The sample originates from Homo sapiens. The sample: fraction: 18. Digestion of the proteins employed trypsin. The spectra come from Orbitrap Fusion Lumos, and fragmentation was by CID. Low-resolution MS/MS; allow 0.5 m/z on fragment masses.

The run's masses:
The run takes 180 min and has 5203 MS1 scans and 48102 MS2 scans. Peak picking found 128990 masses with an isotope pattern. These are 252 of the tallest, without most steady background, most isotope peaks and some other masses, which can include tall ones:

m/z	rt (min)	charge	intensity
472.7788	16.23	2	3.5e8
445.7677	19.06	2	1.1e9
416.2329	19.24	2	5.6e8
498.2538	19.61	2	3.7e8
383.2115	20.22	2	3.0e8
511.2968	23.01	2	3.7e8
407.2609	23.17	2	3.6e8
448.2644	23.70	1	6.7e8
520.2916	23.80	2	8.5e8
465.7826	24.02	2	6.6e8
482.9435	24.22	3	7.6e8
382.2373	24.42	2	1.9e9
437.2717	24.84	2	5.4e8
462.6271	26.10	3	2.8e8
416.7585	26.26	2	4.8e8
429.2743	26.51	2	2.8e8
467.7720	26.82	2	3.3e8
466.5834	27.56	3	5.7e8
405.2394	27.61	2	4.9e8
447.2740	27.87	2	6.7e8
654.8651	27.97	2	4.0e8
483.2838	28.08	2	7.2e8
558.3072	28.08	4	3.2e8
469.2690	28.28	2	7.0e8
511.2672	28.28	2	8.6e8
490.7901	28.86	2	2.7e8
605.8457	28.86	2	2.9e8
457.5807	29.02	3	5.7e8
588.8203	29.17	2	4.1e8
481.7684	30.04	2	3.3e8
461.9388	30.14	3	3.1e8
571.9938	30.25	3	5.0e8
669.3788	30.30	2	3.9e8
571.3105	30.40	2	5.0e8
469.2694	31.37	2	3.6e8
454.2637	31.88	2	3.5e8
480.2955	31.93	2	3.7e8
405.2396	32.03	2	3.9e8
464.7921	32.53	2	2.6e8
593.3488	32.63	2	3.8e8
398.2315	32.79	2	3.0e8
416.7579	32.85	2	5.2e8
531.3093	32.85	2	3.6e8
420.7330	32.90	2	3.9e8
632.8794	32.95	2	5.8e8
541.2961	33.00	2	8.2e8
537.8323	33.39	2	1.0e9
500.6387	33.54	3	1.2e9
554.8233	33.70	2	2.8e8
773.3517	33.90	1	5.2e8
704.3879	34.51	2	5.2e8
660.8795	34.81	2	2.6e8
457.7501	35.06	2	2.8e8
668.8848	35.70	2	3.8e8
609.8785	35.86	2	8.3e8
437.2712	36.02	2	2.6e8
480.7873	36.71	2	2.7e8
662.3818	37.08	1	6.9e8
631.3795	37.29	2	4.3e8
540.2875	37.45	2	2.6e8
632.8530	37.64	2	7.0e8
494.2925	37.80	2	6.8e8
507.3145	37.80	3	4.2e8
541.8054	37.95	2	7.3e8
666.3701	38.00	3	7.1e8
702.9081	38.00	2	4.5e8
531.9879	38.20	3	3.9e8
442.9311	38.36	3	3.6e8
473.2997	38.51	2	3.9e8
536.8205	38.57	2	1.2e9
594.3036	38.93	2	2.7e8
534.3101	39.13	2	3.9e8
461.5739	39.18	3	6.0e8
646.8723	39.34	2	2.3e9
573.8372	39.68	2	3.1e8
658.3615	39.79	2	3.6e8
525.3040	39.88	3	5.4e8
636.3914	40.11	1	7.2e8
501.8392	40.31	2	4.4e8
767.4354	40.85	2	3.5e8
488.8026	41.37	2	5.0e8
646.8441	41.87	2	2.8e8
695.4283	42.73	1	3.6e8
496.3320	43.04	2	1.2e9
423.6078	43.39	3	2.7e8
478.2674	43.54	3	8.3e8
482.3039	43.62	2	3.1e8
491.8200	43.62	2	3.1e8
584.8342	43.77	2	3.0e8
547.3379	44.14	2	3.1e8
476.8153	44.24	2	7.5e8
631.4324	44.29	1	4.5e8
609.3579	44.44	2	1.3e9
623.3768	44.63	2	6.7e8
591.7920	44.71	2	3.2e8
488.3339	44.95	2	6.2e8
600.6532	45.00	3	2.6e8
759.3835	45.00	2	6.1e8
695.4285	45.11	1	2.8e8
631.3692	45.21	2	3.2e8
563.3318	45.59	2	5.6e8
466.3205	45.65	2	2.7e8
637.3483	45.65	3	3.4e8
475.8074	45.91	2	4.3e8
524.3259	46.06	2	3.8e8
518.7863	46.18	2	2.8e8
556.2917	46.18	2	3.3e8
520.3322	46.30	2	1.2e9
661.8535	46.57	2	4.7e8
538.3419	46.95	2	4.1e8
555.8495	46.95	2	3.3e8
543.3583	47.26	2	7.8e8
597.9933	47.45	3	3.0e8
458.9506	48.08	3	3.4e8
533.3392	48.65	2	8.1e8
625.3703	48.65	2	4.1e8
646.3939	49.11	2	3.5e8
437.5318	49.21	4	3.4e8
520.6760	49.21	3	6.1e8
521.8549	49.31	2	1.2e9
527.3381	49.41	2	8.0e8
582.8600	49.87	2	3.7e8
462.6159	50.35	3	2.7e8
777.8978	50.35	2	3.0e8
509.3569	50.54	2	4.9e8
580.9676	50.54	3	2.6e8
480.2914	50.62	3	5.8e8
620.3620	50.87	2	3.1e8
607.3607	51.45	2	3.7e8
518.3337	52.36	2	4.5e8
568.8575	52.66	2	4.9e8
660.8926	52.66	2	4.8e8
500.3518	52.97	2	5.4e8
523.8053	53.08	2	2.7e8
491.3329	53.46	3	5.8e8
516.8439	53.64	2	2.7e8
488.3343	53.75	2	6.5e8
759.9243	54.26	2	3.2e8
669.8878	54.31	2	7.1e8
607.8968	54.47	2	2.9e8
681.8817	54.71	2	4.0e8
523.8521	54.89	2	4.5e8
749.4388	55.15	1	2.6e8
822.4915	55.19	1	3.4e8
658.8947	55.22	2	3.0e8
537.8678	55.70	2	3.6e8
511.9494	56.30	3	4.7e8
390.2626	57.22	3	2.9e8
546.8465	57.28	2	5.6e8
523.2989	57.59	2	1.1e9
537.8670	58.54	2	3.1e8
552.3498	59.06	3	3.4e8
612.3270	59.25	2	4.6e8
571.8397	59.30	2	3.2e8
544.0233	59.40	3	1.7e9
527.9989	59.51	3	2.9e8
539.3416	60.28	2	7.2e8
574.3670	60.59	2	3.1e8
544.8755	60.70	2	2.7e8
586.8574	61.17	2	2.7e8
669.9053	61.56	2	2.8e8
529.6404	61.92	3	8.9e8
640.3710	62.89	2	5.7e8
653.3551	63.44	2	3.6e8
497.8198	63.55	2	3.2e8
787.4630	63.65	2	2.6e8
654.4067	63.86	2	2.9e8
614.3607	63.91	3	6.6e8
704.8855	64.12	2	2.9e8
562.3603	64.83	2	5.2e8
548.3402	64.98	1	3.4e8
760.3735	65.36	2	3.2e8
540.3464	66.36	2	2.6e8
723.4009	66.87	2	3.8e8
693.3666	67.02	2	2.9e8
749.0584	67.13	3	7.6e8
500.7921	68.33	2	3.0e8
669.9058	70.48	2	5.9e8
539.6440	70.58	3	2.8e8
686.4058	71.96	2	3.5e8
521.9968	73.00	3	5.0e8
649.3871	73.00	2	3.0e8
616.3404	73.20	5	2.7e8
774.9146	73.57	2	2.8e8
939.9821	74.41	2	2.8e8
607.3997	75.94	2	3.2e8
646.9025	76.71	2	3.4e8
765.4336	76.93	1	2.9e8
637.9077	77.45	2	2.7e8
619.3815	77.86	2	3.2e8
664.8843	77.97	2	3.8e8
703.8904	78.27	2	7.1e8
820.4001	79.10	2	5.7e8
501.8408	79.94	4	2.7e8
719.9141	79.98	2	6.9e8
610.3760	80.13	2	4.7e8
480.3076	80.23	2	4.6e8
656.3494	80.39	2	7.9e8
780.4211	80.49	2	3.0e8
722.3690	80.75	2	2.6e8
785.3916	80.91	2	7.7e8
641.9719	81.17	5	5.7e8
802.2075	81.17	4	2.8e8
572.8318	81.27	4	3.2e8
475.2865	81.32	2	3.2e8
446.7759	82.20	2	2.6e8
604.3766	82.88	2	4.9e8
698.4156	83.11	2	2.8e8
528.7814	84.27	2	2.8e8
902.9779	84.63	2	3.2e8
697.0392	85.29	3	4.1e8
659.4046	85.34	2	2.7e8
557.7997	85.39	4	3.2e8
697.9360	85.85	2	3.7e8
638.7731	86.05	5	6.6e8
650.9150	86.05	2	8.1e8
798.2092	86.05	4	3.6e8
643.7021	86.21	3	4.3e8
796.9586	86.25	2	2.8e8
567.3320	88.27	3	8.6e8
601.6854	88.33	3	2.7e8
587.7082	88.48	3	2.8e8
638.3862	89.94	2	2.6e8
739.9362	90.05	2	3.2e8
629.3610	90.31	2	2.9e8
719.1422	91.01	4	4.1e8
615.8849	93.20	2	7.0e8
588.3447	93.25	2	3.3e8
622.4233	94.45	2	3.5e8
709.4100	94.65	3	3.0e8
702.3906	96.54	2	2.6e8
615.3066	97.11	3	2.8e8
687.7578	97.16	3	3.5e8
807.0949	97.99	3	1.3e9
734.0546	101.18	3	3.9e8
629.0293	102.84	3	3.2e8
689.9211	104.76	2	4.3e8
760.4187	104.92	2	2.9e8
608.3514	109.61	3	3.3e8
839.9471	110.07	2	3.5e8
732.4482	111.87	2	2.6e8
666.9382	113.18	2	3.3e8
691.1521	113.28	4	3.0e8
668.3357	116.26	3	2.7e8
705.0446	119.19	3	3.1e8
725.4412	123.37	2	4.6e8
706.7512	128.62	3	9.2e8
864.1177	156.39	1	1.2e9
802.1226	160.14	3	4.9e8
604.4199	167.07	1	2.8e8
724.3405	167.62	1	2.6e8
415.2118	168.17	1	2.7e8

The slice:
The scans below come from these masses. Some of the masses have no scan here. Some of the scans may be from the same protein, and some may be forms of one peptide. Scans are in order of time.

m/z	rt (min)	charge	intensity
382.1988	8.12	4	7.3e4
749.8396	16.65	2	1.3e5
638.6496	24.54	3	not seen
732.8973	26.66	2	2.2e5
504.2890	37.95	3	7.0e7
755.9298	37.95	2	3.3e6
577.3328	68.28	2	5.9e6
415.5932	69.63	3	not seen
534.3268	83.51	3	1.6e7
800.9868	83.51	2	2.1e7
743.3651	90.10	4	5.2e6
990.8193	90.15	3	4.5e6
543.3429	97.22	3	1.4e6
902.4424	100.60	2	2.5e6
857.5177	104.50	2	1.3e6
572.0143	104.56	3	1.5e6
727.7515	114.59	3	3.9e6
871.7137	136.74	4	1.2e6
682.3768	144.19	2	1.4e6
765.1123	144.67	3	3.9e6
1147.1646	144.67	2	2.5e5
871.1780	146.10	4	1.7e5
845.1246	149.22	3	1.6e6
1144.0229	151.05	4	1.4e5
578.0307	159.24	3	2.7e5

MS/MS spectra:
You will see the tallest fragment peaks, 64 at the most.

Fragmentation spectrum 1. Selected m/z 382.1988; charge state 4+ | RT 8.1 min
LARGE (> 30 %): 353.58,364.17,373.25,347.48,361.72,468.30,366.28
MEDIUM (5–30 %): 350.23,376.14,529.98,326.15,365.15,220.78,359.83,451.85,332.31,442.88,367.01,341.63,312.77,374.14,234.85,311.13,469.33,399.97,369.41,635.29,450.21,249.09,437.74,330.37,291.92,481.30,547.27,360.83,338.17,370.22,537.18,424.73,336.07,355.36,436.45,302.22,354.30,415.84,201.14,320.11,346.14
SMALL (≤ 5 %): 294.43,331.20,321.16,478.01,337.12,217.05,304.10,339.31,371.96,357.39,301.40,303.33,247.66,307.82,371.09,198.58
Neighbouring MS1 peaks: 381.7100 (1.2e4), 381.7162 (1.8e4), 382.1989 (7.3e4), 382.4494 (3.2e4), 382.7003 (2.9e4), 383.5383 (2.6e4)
Suggested sequence: [TMT6plex]-THPLSHSSM[Oxidation]QR
Probability correct: 0.95
Source protein: Protein Jade-3 (JADE3, Q92613)
Fragment annotation: 353.58 y9^3+, 468.30 b2, 529.98 y9^2+ or b8-H2O^2+, 451.85 b6^2+, 442.88 b6-H2O^2+, 312.77 y5^2+, 234.85 b2^2+, 469.33 b2 isotope, 450.21 y3, 481.30 y8^2+, 547.27 b3-H2O, 537.18 y4, 424.73 y7^2+

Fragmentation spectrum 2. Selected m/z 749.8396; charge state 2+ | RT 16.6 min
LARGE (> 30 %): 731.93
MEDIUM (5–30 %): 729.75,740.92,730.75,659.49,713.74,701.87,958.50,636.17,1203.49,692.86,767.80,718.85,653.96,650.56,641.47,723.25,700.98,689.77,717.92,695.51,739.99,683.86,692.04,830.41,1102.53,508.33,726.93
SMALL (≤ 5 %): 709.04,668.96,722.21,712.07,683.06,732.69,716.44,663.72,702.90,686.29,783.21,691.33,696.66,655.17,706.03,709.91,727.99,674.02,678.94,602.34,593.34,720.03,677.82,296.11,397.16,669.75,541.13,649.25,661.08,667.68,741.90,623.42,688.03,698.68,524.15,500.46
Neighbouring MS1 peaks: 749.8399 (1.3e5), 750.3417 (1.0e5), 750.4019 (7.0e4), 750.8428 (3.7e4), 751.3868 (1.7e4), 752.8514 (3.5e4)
Suggested sequence: [TMT6plex]-GSGGGGGGGGQGSTNY
Probability correct: 0.80
Competing matches: none of these, 0.20
Source protein: Isoform 3 of Heterogeneous nuclear ribonucleoprotein A/B (HNRNPAB, Q99729-3), if the peptide is right
Fragment annotation: 740.92 parent-H2O^2+, 659.49 b7, 958.50 b11, 1203.49 b14, 641.47 b7-H2O, 830.41 b10, 1102.53 b13, 716.44 b8, 783.21 y8, 602.34 b6, 296.11 y2, 397.16 y3, 541.13 y5, 524.15 y5-NH3

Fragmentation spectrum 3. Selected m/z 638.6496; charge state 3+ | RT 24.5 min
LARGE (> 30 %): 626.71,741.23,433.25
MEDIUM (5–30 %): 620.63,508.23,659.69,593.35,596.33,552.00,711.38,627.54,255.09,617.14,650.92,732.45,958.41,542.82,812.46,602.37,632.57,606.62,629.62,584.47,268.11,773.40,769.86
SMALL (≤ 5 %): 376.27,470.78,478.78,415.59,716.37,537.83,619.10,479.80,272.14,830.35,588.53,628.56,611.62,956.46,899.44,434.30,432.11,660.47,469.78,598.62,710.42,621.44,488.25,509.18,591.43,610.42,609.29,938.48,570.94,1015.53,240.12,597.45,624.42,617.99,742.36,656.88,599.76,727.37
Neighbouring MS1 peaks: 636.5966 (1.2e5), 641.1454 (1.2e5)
Suggested sequence: [TMT6plex]-GSGGGGGGGGQGSTN[Deamidated]YGK[TMT6plex]
Probability correct: 0.95
Source protein: Isoform 3 of Heterogeneous nuclear ribonucleoprotein A/B (HNRNPAB, Q99729-3)
Fragment annotation: 741.23 b16^2+, 433.25 y2, 508.23 b12^2+, 659.69 b15^2+, 593.35 b14-H2O^2+, 596.33 y3, 552.00 b13^2+, 711.38 y4, 650.92 b15-H2O^2+, 732.45 b16-H2O^2+, 958.41 b11, 812.46 y5, 773.40 b9, 769.86 b17^2+, 376.27 y1, 716.37 b8, 830.35 b10, 956.46 y7, 899.44 y6, 434.30 y2 isotope, 488.25 b4, 938.48 y7-H2O, 1015.53 b12, 597.45 y3 isotope, 656.88 y12^2+

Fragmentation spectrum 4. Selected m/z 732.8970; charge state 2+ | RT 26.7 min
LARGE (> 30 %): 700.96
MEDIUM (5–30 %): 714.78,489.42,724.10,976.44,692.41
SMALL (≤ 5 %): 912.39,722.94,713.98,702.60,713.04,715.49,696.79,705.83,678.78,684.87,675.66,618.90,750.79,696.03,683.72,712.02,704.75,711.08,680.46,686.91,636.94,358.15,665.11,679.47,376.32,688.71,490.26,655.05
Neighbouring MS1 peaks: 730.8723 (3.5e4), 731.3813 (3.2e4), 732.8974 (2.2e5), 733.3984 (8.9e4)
Suggested sequence: [TMT6plex]-QNM[Oxidation]QNDIK[TMT6plex]
Probability correct: 0.95
Source protein: Sorting nexin-7 (SNX7, Q9UNH6)
Fragment annotation: 489.42 y2, 724.10 parent-H2O^2+, 976.44 b6, 490.26 y2 isotope

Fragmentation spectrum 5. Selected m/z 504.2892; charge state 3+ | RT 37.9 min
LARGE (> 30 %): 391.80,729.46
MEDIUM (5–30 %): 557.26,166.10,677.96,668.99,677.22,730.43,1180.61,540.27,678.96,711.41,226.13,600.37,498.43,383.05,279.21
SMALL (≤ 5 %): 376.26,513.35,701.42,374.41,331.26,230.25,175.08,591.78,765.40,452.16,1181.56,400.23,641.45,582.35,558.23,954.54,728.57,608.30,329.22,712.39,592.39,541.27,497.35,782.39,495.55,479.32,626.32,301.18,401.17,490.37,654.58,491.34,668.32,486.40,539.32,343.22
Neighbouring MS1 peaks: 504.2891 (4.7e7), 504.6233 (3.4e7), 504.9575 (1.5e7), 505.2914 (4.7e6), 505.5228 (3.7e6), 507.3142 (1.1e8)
Suggested sequence: [TMT6plex]-VALSEPQPERR
Probability correct: 0.99
Source protein: Serrate RNA effector molecule homolog (SRRT, Q9BXP5)
Fragment annotation: 391.80 y6^2+, 729.46 b5, 557.26 y4, 166.10 y2^2+, 668.99 b10^2+, 730.43 b5 isotope, 1180.61 b9, 540.27 y4-NH3, 711.41 b5-H2O, 600.37 b4, 498.43 parent-H2O^3+, 279.21 y4^2+, 513.35 b3, 331.26 y2, 175.08 y1, 591.78 y10^2+, 765.40 y6-NH3, 1181.56 b9 isotope, 400.23 b2, 558.23 y4 isotope, 954.54 b7, 329.22 b1, 712.39 b5-H2O isotope, 541.27 y4-NH3 isotope, 782.39 y6

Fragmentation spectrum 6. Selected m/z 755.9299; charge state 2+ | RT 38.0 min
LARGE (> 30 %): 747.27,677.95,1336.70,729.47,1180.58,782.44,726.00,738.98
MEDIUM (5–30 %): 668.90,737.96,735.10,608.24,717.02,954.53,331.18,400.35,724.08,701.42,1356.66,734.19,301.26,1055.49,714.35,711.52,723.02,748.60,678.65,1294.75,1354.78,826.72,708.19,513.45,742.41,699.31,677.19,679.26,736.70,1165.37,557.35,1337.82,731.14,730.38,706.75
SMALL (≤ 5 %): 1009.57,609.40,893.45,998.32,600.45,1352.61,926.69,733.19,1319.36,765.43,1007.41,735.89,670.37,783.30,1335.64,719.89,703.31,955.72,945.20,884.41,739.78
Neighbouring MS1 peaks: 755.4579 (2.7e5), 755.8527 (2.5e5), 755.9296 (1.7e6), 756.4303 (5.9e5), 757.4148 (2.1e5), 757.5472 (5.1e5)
Same neutral mass as scan 5, at another charge and at about the same time. The peaks in common include that scan's b4, b5, b7, b9, b10^2+, y2, y4 and y6.
Suggested sequence: [TMT6plex]-VALSEPQPERR
Probability correct: 0.99
Source protein: Serrate RNA effector molecule homolog (SRRT, Q9BXP5)
Fragment annotation: 747.27 parent-H2O^2+, 1336.70 b10, 729.47 b5, 1180.58 b9, 782.44 y6, 668.90 b10^2+, 954.53 b7, 331.18 y2, 400.35 b2, 701.42 a5, 301.26 a1, 711.52 b5-H2O, 513.45 b3, 557.35 y4, 1337.82 b10 isotope, 730.38 b5 isotope, 893.45 y7-H2O, 600.45 b4, 765.43 y6-NH3, 783.30 y6 isotope, 955.72 b7 isotope

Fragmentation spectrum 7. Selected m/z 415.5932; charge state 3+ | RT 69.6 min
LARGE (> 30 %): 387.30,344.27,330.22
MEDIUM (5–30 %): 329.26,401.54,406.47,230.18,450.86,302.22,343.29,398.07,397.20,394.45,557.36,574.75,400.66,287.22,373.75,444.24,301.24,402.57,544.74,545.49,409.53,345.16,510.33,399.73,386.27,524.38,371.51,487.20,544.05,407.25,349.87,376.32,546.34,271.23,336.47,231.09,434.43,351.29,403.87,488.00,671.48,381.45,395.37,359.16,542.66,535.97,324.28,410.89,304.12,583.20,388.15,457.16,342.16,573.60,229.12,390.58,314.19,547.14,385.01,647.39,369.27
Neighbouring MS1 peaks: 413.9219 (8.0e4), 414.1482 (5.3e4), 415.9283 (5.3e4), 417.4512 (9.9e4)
Suggested sequence: [TMT6plex]-DVLFIRPR
Probability correct: 0.90
Source protein: Protein Jade-3 (JADE3, Q92613)
Fragment annotation: 401.54 y6^2+, 450.86 y7^2+, 557.36 b3, 444.24 b2, 487.20 b6^2+, 271.23 y4^2+

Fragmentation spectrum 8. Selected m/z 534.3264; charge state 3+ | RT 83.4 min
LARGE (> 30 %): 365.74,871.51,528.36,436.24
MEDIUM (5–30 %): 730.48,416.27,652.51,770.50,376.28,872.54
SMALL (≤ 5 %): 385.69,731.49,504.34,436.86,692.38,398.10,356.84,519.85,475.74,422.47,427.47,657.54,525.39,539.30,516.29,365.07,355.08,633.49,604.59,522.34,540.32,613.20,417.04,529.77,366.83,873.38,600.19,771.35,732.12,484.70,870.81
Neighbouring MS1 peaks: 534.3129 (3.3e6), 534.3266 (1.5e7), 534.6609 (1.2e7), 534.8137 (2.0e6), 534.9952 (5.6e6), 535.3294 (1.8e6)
Suggested sequence: [TMT6plex]-ISGLGLTPEQK[TMT6plex]
Probability correct: 0.99
Source protein: Apoptosis-inducing factor 1, mitochondrial (AIFM1, O95831)
Fragment annotation: 365.74 y4^2+, 871.51 b7, 528.36 parent-H2O^3+, 436.24 b7^2+, 730.48 y4, 416.27 y5^2+, 770.50 b6, 376.28 y1, 872.54 b7 isotope, 385.69 b6^2+, 731.49 y4 isotope, 504.34 y2, 427.47 b7-H2O^2+, 657.54 b5, 771.35 b6 isotope

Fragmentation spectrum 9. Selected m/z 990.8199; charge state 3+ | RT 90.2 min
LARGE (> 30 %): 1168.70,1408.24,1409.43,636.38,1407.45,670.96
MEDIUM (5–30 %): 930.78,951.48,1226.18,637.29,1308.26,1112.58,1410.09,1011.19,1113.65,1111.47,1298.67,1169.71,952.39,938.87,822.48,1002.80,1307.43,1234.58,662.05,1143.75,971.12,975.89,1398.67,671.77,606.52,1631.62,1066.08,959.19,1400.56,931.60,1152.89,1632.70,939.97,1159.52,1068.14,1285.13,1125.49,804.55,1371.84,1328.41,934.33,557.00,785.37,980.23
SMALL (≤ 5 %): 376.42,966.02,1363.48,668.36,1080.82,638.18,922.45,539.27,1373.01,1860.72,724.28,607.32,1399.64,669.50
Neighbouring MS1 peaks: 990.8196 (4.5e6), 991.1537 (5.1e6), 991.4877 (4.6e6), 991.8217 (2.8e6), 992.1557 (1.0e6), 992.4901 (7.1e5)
Suggested sequence: [TMT6plex]-QYDSVEC[Carbamidomethyl]PFC[Carbamidomethyl]DEVSK[TMT6plex]YEK[TMT6plex]
Probability correct: 0.99
Source protein: Cyclin-dependent kinase 9 (CDK9, P50750)
Fragment annotation: 636.38 b3, 670.96 y7^2+, 930.78 y11^2+, 951.48 b6, 637.29 b3 isotope, 1112.58 y5, 1111.47 b7, 952.39 b6 isotope, 822.48 b5, 1307.43 y17^2+, 606.52 y6^2+, 1066.08 y13-H2O^2+, 804.55 b5-H2O, 557.00 y5^2+, 376.42 y1, 668.36 y3, 539.27 y9^3+

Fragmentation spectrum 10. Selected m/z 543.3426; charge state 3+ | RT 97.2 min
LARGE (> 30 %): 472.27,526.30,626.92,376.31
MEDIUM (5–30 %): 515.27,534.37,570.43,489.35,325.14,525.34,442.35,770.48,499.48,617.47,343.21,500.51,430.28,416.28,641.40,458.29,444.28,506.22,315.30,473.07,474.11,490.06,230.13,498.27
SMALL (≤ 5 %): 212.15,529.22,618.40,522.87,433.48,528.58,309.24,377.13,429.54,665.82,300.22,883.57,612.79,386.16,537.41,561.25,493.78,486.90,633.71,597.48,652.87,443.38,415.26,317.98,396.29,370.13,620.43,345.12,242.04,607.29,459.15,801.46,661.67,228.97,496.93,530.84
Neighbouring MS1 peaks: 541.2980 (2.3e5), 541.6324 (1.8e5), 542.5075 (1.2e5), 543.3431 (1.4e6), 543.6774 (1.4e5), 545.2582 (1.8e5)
Suggested sequence: [TMT6plex]-IQGLELQQIK[TMT6plex]
Probability correct: 0.99
Source protein: PX domain-containing protein kinase-like protein (PXK, Q7Z7A4)
Fragment annotation: 472.27 y2-NH3, 626.92 b9^2+, 376.31 y1, 570.43 b8^2+ or y8-H2O^2+, 489.35 y2, 442.35 b6^2+, 770.48 b5, 617.47 y3, 343.21 b1, 430.28 y5^2+, 641.40 b4, 315.30 a1, 618.40 y3 isotope, 377.13 y1 isotope, 883.57 b6

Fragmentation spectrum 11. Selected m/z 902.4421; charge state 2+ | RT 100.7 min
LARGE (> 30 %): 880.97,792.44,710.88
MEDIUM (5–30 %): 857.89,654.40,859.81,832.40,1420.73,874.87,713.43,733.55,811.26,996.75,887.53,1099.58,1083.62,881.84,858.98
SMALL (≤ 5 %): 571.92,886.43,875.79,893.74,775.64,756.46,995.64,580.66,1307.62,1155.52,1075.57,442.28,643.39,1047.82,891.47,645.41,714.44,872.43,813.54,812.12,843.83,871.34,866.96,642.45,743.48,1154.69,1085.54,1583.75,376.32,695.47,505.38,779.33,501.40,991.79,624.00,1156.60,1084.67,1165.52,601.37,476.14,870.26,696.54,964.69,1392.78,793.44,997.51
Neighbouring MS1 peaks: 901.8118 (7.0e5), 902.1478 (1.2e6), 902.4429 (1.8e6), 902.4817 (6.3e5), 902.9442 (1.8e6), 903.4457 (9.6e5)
Suggested sequence: [TMT6plex]-RDESDINTFIYMA
Probability correct: 0.99
Source protein: Cullin-5 (CUL5, Q93034)
Fragment annotation: 792.44 b11^2+, 710.88 b10^2+, 857.89 b12^2+, 654.40 b9^2+, 832.40 b5, 1420.73 b10, 1307.62 b9, 1583.75 b11, 501.40 b2, 1392.78 a10

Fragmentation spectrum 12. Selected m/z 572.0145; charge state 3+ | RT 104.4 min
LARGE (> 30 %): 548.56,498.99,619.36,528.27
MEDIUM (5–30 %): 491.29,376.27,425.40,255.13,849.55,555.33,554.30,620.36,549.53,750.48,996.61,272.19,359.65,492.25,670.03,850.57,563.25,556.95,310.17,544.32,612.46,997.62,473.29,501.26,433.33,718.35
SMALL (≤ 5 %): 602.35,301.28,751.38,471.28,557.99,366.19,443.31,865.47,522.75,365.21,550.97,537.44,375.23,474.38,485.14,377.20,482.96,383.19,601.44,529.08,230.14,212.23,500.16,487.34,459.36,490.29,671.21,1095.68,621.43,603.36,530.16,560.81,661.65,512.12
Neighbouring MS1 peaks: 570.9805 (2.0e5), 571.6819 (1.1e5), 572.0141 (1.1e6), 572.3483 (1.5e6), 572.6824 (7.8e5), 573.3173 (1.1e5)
Suggested sequence: [TMT6plex]-NVPPIVFVQDK[TMT6plex]
Probability correct: 0.99
Source protein: Putative ribosome-binding factor A, mitochondrial (RBFA, Q8N0V3)
Fragment annotation: 548.56 b8^2+, 498.99 b7^2+, 619.36 y3, 491.29 y2, 376.27 y1, 425.40 b6^2+, 849.55 b6, 750.48 b5, 996.61 b7, 492.25 y2 isotope, 670.03 b10^2+, 850.57 b6 isotope, 612.46 b9^2+, 997.62 b7 isotope, 473.29 y2-H2O, 433.33 y5^2+, 718.35 y4, 602.35 y3-NH3, 751.38 b5 isotope, 443.31 b2, 865.47 y5, 377.20 y1 isotope, 482.96 y6^2+, 601.44 y3-H2O, 1095.68 b8

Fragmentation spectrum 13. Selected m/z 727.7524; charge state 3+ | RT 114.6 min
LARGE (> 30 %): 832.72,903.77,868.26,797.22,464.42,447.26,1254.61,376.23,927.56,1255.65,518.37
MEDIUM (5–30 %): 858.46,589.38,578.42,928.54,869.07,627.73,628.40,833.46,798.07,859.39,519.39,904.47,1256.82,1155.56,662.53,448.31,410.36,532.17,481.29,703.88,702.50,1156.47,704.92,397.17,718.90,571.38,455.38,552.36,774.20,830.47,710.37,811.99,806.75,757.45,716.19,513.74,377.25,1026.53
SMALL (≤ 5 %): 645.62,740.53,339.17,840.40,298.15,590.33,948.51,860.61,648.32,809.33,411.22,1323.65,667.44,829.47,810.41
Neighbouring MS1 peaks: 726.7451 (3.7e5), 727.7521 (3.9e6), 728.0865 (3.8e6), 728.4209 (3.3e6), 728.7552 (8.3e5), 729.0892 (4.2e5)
Suggested sequence: [TMT6plex]-NLNWTPAEVPQLAAAK[TMT6plex]
Probability correct: 0.99
Source protein: PAX-interacting protein 1 (PAXIP1, Q6ZW49)
Fragment annotation: 832.72 b13^2+, 903.77 b15^2+, 868.26 b14^2+, 797.22 b12^2+, 464.42 y7^2+, 447.26 y2, 1254.61 b9, 376.23 y1, 927.56 y7, 1255.65 b9 isotope, 518.37 y3, 858.46 b5, 589.38 y4, 578.42 y9^2+ or b8^2+, 928.54 y7 isotope, 627.73 b9^2+, 859.39 b5 isotope, 519.39 y3 isotope, 1155.56 b8 or y9, 662.53 y11^2+, 448.31 y2 isotope, 703.88 y12-H2O^2+, 702.50 y5, 830.47 y6, 757.45 b4, 377.25 y1 isotope, 840.40 b5-H2O, 590.33 y4 isotope, 1323.65 y11, 667.44 b10-H2O^2+

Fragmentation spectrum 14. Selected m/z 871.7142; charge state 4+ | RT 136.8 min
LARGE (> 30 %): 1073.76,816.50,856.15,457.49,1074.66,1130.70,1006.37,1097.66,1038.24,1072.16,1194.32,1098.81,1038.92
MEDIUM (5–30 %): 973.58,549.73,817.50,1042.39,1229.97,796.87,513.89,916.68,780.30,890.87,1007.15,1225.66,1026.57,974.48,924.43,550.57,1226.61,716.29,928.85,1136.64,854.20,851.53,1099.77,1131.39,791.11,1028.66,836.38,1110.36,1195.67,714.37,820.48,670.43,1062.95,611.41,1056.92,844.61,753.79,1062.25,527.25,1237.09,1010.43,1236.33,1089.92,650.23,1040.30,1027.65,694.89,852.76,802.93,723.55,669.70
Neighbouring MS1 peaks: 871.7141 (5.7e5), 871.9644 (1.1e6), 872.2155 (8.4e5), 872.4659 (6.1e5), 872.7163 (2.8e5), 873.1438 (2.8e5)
Suggested sequence: [TMT6plex]-LLASSDPLAQIAEDK[TMT6plex]PYAELWM[Oxidation]GTHPR
Probability correct: 0.99
Source protein: Mannose-6-phosphate isomerase (MPI, P34949)
Fragment annotation: 1073.76 y16^2+, 816.50 b6, 457.49 b7^2+, 1006.37 b15^2+, 1097.66 b9, 1038.24 y15^2+, 1194.32 y18^2+, 1098.81 b9 isotope, 973.58 y14^2+, 817.50 b6 isotope, 1229.97 y19^2+, 1225.66 b10, 1026.57 b8, 1226.61 b10 isotope, 714.37 y6, 527.25 b3, 1236.33 b19^2+, 1027.65 b8 isotope

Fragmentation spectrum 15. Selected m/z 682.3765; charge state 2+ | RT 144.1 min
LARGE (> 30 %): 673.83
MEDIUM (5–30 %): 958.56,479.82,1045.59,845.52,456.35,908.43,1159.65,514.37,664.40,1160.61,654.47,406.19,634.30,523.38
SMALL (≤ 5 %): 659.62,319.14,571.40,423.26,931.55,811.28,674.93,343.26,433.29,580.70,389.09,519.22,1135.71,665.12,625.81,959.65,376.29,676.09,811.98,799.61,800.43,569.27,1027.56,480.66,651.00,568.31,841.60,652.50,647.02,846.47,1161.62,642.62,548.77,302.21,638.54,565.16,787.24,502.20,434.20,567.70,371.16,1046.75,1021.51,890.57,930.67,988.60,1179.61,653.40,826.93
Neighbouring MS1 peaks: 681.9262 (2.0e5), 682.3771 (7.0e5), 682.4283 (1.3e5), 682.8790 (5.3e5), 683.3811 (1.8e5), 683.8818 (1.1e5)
Suggested sequence: [TMT6plex]-ILPEYLSNW
Probability correct: 0.99
Source protein: Apoptosis-inducing factor 1, mitochondrial (AIFM1, O95831)
Fragment annotation: 673.83 parent-H2O^2+, 958.56 b6, 1045.59 b7, 845.52 b5, 456.35 b2, 908.43 y7, 1159.65 b8, 1160.61 b8 isotope, 654.47 a4, 406.19 y3, 319.14 y2, 811.28 y6, 343.26 b1, 389.09 y3-NH3, 519.22 y4, 959.65 b6 isotope, 846.47 b5 isotope, 1046.75 b7 isotope

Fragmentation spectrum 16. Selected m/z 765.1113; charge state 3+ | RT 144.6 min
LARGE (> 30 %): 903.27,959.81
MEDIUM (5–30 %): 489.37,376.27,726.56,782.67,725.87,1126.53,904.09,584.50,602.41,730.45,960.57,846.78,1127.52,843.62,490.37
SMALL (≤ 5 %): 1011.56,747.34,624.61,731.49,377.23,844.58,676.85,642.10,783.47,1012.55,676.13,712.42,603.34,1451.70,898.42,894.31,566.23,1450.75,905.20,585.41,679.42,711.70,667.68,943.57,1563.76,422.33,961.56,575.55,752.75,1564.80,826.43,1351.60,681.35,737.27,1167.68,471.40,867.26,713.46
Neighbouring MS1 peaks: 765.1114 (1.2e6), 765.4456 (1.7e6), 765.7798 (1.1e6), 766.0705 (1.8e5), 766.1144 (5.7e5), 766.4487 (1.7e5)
Suggested sequence: [TMT6plex]-YYAVGDIDPQVIQLLK[TMT6plex]
Probability correct: 0.99
Source protein: PAX-interacting protein 1 (PAXIP1, Q6ZW49)
Fragment annotation: 903.27 b14^2+, 959.81 b15^2+, 489.37 y2, 376.27 y1, 782.67 b12^2+, 725.87 b11^2+, 1126.53 b8, 584.50 y8^2+, 602.41 y3, 730.45 y4, 846.78 b13^2+, 1127.52 b8 isotope, 843.62 y5, 490.37 y2 isotope, 1011.56 b7, 731.49 y4 isotope, 377.23 y1 isotope, 844.58 y5 isotope, 642.10 y9^2+, 783.47 b5, 1012.55 b7 isotope, 712.42 y4-H2O, 898.42 b6, 1450.75 b11, 713.46 y4-H2O isotope

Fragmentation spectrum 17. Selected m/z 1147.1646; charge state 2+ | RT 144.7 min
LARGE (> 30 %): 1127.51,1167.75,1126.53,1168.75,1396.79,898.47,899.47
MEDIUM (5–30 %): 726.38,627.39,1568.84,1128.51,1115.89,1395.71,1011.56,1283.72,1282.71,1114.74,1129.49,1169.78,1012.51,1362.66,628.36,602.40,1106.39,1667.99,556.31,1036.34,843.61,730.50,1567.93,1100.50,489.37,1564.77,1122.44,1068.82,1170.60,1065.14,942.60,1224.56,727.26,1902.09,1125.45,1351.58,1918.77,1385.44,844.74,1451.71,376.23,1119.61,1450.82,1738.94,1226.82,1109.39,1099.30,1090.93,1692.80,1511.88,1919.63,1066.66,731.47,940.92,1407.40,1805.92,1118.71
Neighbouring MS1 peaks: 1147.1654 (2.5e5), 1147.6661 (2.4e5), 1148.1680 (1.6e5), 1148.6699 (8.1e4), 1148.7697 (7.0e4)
Same neutral mass as scan 16, at another charge and at about the same time. Shared peaks include that scan's b7, b8, b11, y1, y2, y3, y4 and y5.
Suggested sequence: [TMT6plex]-YYAVGDIDPQVIQLLK[TMT6plex]
Probability correct: 0.99
Source protein: PAX-interacting protein 1 (PAXIP1, Q6ZW49)
Fragment annotation: 1167.75 y8, 1126.53 b8, 1168.75 y8 isotope, 898.47 b6, 726.38 b4, 627.39 b3, 1395.71 y10, 1011.56 b7, 1282.71 y9, 1012.51 b7 isotope, 628.36 b3 isotope, 602.40 y3, 556.31 b2, 843.61 y5, 730.50 y4, 1567.93 y12, 489.37 y2, 942.60 y6, 727.26 b4 isotope, 1351.58 b10, 1451.71 b11 isotope, 376.23 y1, 1450.82 b11, 731.47 y4 isotope

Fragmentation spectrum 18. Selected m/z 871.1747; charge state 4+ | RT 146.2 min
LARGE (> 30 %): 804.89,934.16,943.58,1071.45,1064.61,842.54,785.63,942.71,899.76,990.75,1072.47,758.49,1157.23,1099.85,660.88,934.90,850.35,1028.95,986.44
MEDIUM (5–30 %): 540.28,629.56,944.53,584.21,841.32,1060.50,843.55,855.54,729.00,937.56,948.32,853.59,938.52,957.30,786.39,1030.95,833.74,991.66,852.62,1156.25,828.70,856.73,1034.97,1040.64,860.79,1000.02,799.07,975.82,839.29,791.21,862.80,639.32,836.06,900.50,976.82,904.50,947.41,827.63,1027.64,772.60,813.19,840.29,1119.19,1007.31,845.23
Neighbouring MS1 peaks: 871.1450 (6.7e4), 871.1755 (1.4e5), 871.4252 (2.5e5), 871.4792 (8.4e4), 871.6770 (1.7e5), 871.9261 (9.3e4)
Suggested sequence: [TMT6plex]-DLAMMIHDQGDLIDSIEANVESSEVHVER
Probability correct: 0.99
Source protein: Syntaxin-12 (STX12, Q86Y82)
Fragment annotation: 1071.45 y9, 785.63 b12^2+, 942.71 y8 or b15^2+, 899.76 b14^2+, 1072.47 y9 isotope, 1099.85 y20^2+ or b18^2+, 540.28 y4, 855.54 y7, 729.00 b11^2+, 957.30 y17^2+, 639.32 y5, 900.50 y16^2+, 904.50 b6

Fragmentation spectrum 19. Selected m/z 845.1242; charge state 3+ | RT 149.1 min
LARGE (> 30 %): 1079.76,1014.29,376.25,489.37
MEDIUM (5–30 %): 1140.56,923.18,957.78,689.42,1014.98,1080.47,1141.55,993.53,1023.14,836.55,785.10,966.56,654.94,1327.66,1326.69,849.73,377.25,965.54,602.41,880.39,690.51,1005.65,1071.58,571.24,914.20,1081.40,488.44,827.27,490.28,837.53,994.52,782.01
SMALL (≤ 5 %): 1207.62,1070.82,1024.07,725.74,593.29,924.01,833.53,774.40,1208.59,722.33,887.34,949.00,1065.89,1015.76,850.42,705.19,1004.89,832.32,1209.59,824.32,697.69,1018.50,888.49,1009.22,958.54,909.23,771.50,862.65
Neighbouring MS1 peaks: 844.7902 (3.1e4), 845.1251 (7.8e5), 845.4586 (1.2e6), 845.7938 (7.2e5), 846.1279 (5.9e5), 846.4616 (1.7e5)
Suggested sequence: [TMT6plex]-DFTEGTLFSVNQEFSLIK[TMT6plex]
Probability correct: 0.99
Source protein: Cullin-5 (CUL5, Q93034)
Fragment annotation: 1079.76 b17^2+, 1014.29 b16-H2O^2+, 376.25 y1, 489.37 y2, 1140.56 b8, 923.18 b14^2+, 689.42 y4, 1141.55 b8 isotope, 993.53 b7, 1023.14 b16^2+, 836.55 y5, 785.10 b12^2+, 966.56 b15^2+, 654.94 b10-H2O^2+, 1327.66 b10 isotope, 1326.69 b10, 849.73 b13^2+, 377.25 y1 isotope, 965.54 y6, 602.41 y3, 880.39 b6, 690.51 y4 isotope, 490.28 y2 isotope, 837.53 y5 isotope, 994.52 b7 isotope, 1207.62 y8, 593.29 b3, 1208.59 y8 isotope, 722.33 b4

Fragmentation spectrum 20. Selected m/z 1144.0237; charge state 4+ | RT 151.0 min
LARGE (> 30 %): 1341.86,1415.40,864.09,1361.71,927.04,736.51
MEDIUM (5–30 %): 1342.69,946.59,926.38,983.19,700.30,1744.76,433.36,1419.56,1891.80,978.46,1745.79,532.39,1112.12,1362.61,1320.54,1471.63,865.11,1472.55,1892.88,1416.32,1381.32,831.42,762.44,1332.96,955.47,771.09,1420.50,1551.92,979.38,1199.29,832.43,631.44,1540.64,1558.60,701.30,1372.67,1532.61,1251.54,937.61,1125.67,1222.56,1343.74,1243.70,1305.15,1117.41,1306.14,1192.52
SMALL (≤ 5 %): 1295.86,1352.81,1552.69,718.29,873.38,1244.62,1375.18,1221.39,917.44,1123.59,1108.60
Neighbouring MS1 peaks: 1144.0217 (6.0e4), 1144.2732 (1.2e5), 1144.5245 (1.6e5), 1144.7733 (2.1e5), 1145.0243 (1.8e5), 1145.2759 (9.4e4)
Suggested sequence: [TMT6plex]-DEPEPSAC[Carbamidomethyl]EQVSWFPEC[Carbamidomethyl]TTEIPDTQEMSDWMVVGK[TMT6plex]
Probability correct: 0.90
Source protein: Cap-specific mRNA (nucleoside-2'-O-)-methyltransferase 1 (CMTR1, Q8N1G2)
Fragment annotation: 1341.86 y21^2+, 1415.40 y22^2+, 1361.71 b21^2+, 736.51 b11^2+, 946.59 b14^2+, 926.38 y14^2+, 983.19 y15^2+, 700.30 b4, 1744.76 b13, 433.36 y2, 1891.80 b14, 1745.79 b13 isotope, 532.39 y3, 1471.63 b11, 1472.55 b11 isotope, 1892.88 b14 isotope, 762.44 y5, 955.47 b7, 1551.92 y24^2+, 631.44 y4, 1540.64 b12-H2O, 1558.60 b12, 701.30 b4 isotope, 1372.67 b10, 1305.15 b20^2+, 1352.81 b21-H2O^2+

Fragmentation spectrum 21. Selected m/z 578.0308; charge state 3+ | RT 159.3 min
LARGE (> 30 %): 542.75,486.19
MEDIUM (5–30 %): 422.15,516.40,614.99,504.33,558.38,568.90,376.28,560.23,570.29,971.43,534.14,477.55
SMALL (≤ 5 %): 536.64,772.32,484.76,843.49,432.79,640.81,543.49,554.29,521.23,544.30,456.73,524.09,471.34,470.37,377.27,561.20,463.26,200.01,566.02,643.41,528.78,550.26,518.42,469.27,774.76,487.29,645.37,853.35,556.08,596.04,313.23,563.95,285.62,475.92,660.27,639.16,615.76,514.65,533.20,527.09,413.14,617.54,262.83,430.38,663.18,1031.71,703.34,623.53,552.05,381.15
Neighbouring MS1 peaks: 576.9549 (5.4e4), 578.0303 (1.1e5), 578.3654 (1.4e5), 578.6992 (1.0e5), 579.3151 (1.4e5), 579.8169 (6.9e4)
Suggested sequence: [TMT6plex]-VLAQIVDFLQK[TMT6plex]
Probability correct: 0.65
Competing matches: none of these, 0.35
Source protein: Ubiquitin carboxyl-terminal hydrolase 45 (USP45, Q70EL2), if the peptide is right
Fragment annotation: 486.19 y2-H2O, 614.99 b9^2+, 504.33 y2, 558.38 b8^2+, 376.28 y1, 484.76 b7^2+, 377.27 y1 isotope

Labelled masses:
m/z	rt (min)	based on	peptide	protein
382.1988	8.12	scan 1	[TMT6plex]-THPLSHSSM[Oxidation]QR	JADE3
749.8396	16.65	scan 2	[TMT6plex]-GSGGGGGGGGQGSTNY (uncertain)	HNRNPAB, if the peptide is right
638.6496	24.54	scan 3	[TMT6plex]-GSGGGGGGGGQGSTN[Deamidated]YGK[TMT6plex]	HNRNPAB
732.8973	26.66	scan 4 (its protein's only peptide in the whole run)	[TMT6plex]-QNM[Oxidation]QNDIK[TMT6plex]	SNX7 (rests on one peptide)
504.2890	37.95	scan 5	[TMT6plex]-VALSEPQPERR	SRRT
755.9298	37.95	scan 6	[TMT6plex]-VALSEPQPERR	SRRT
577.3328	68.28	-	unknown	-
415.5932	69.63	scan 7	[TMT6plex]-DVLFIRPR	JADE3
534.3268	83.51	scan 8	[TMT6plex]-ISGLGLTPEQK[TMT6plex]	AIFM1
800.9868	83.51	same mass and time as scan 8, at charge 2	[TMT6plex]-ISGLGLTPEQK[TMT6plex]	AIFM1
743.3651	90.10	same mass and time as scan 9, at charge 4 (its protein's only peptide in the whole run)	[TMT6plex]-QYDSVEC[Carbamidomethyl]PFC[Carbamidomethyl]DEVSK[TMT6plex]YEK[TMT6plex]	CDK9 (rests on one peptide)
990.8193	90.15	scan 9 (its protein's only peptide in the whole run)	[TMT6plex]-QYDSVEC[Carbamidomethyl]PFC[Carbamidomethyl]DEVSK[TMT6plex]YEK[TMT6plex]	CDK9 (rests on one peptide)
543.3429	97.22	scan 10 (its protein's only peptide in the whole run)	[TMT6plex]-IQGLELQQIK[TMT6plex]	PXK (rests on one peptide)
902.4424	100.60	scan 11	[TMT6plex]-RDESDINTFIYMA	CUL5
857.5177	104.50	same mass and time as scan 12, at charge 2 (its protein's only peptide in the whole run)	[TMT6plex]-NVPPIVFVQDK[TMT6plex]	RBFA (rests on one peptide)
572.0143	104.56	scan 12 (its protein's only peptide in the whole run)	[TMT6plex]-NVPPIVFVQDK[TMT6plex]	RBFA (rests on one peptide)
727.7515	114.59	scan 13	[TMT6plex]-NLNWTPAEVPQLAAAK[TMT6plex]	PAXIP1
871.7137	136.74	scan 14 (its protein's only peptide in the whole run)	[TMT6plex]-LLASSDPLAQIAEDK[TMT6plex]PYAELWM[Oxidation]GTHPR	MPI (rests on one peptide)
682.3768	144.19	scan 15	[TMT6plex]-ILPEYLSNW	AIFM1
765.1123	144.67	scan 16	[TMT6plex]-YYAVGDIDPQVIQLLK[TMT6plex]	PAXIP1
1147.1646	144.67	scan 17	[TMT6plex]-YYAVGDIDPQVIQLLK[TMT6plex]	PAXIP1
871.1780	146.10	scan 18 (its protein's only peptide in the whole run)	[TMT6plex]-DLAMMIHDQGDLIDSIEANVESSEVHVER	STX12 (rests on one peptide)
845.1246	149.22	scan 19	[TMT6plex]-DFTEGTLFSVNQEFSLIK[TMT6plex]	CUL5
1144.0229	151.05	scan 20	[TMT6plex]-DEPEPSAC[Carbamidomethyl]EQVSWFPEC[Carbamidomethyl]TTEIPDTQEMSDWMVVGK[TMT6plex]	CMTR1
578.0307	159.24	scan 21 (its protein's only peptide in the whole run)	[TMT6plex]-VLAQIVDFLQK[TMT6plex] (uncertain)	USP45, if the peptide is right (rests on one peptide)

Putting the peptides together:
- Scans 1 and 7: 2 peptides of Protein Jade-3 (JADE3, Q92613). These scans cover residues 103-110 and 813-823 of its 823 residues.
- Scans 8 and 15: 2 peptides of Apoptosis-inducing factor 1, mitochondrial (AIFM1, O95831). These scans cover residues 99-109 and 343-351 of its 613 residues.
- Scans 11 and 19: 2 peptides of Cullin-5 (CUL5, Q93034). These scans cover residues 659-676 and 768-780 of its 780 residues.
- Scans 13, 16 and 17: 2 peptides of PAX-interacting protein 1 (PAXIP1, Q6ZW49). These scans cover residues 18-33 and 263-278 of its 1069 residues.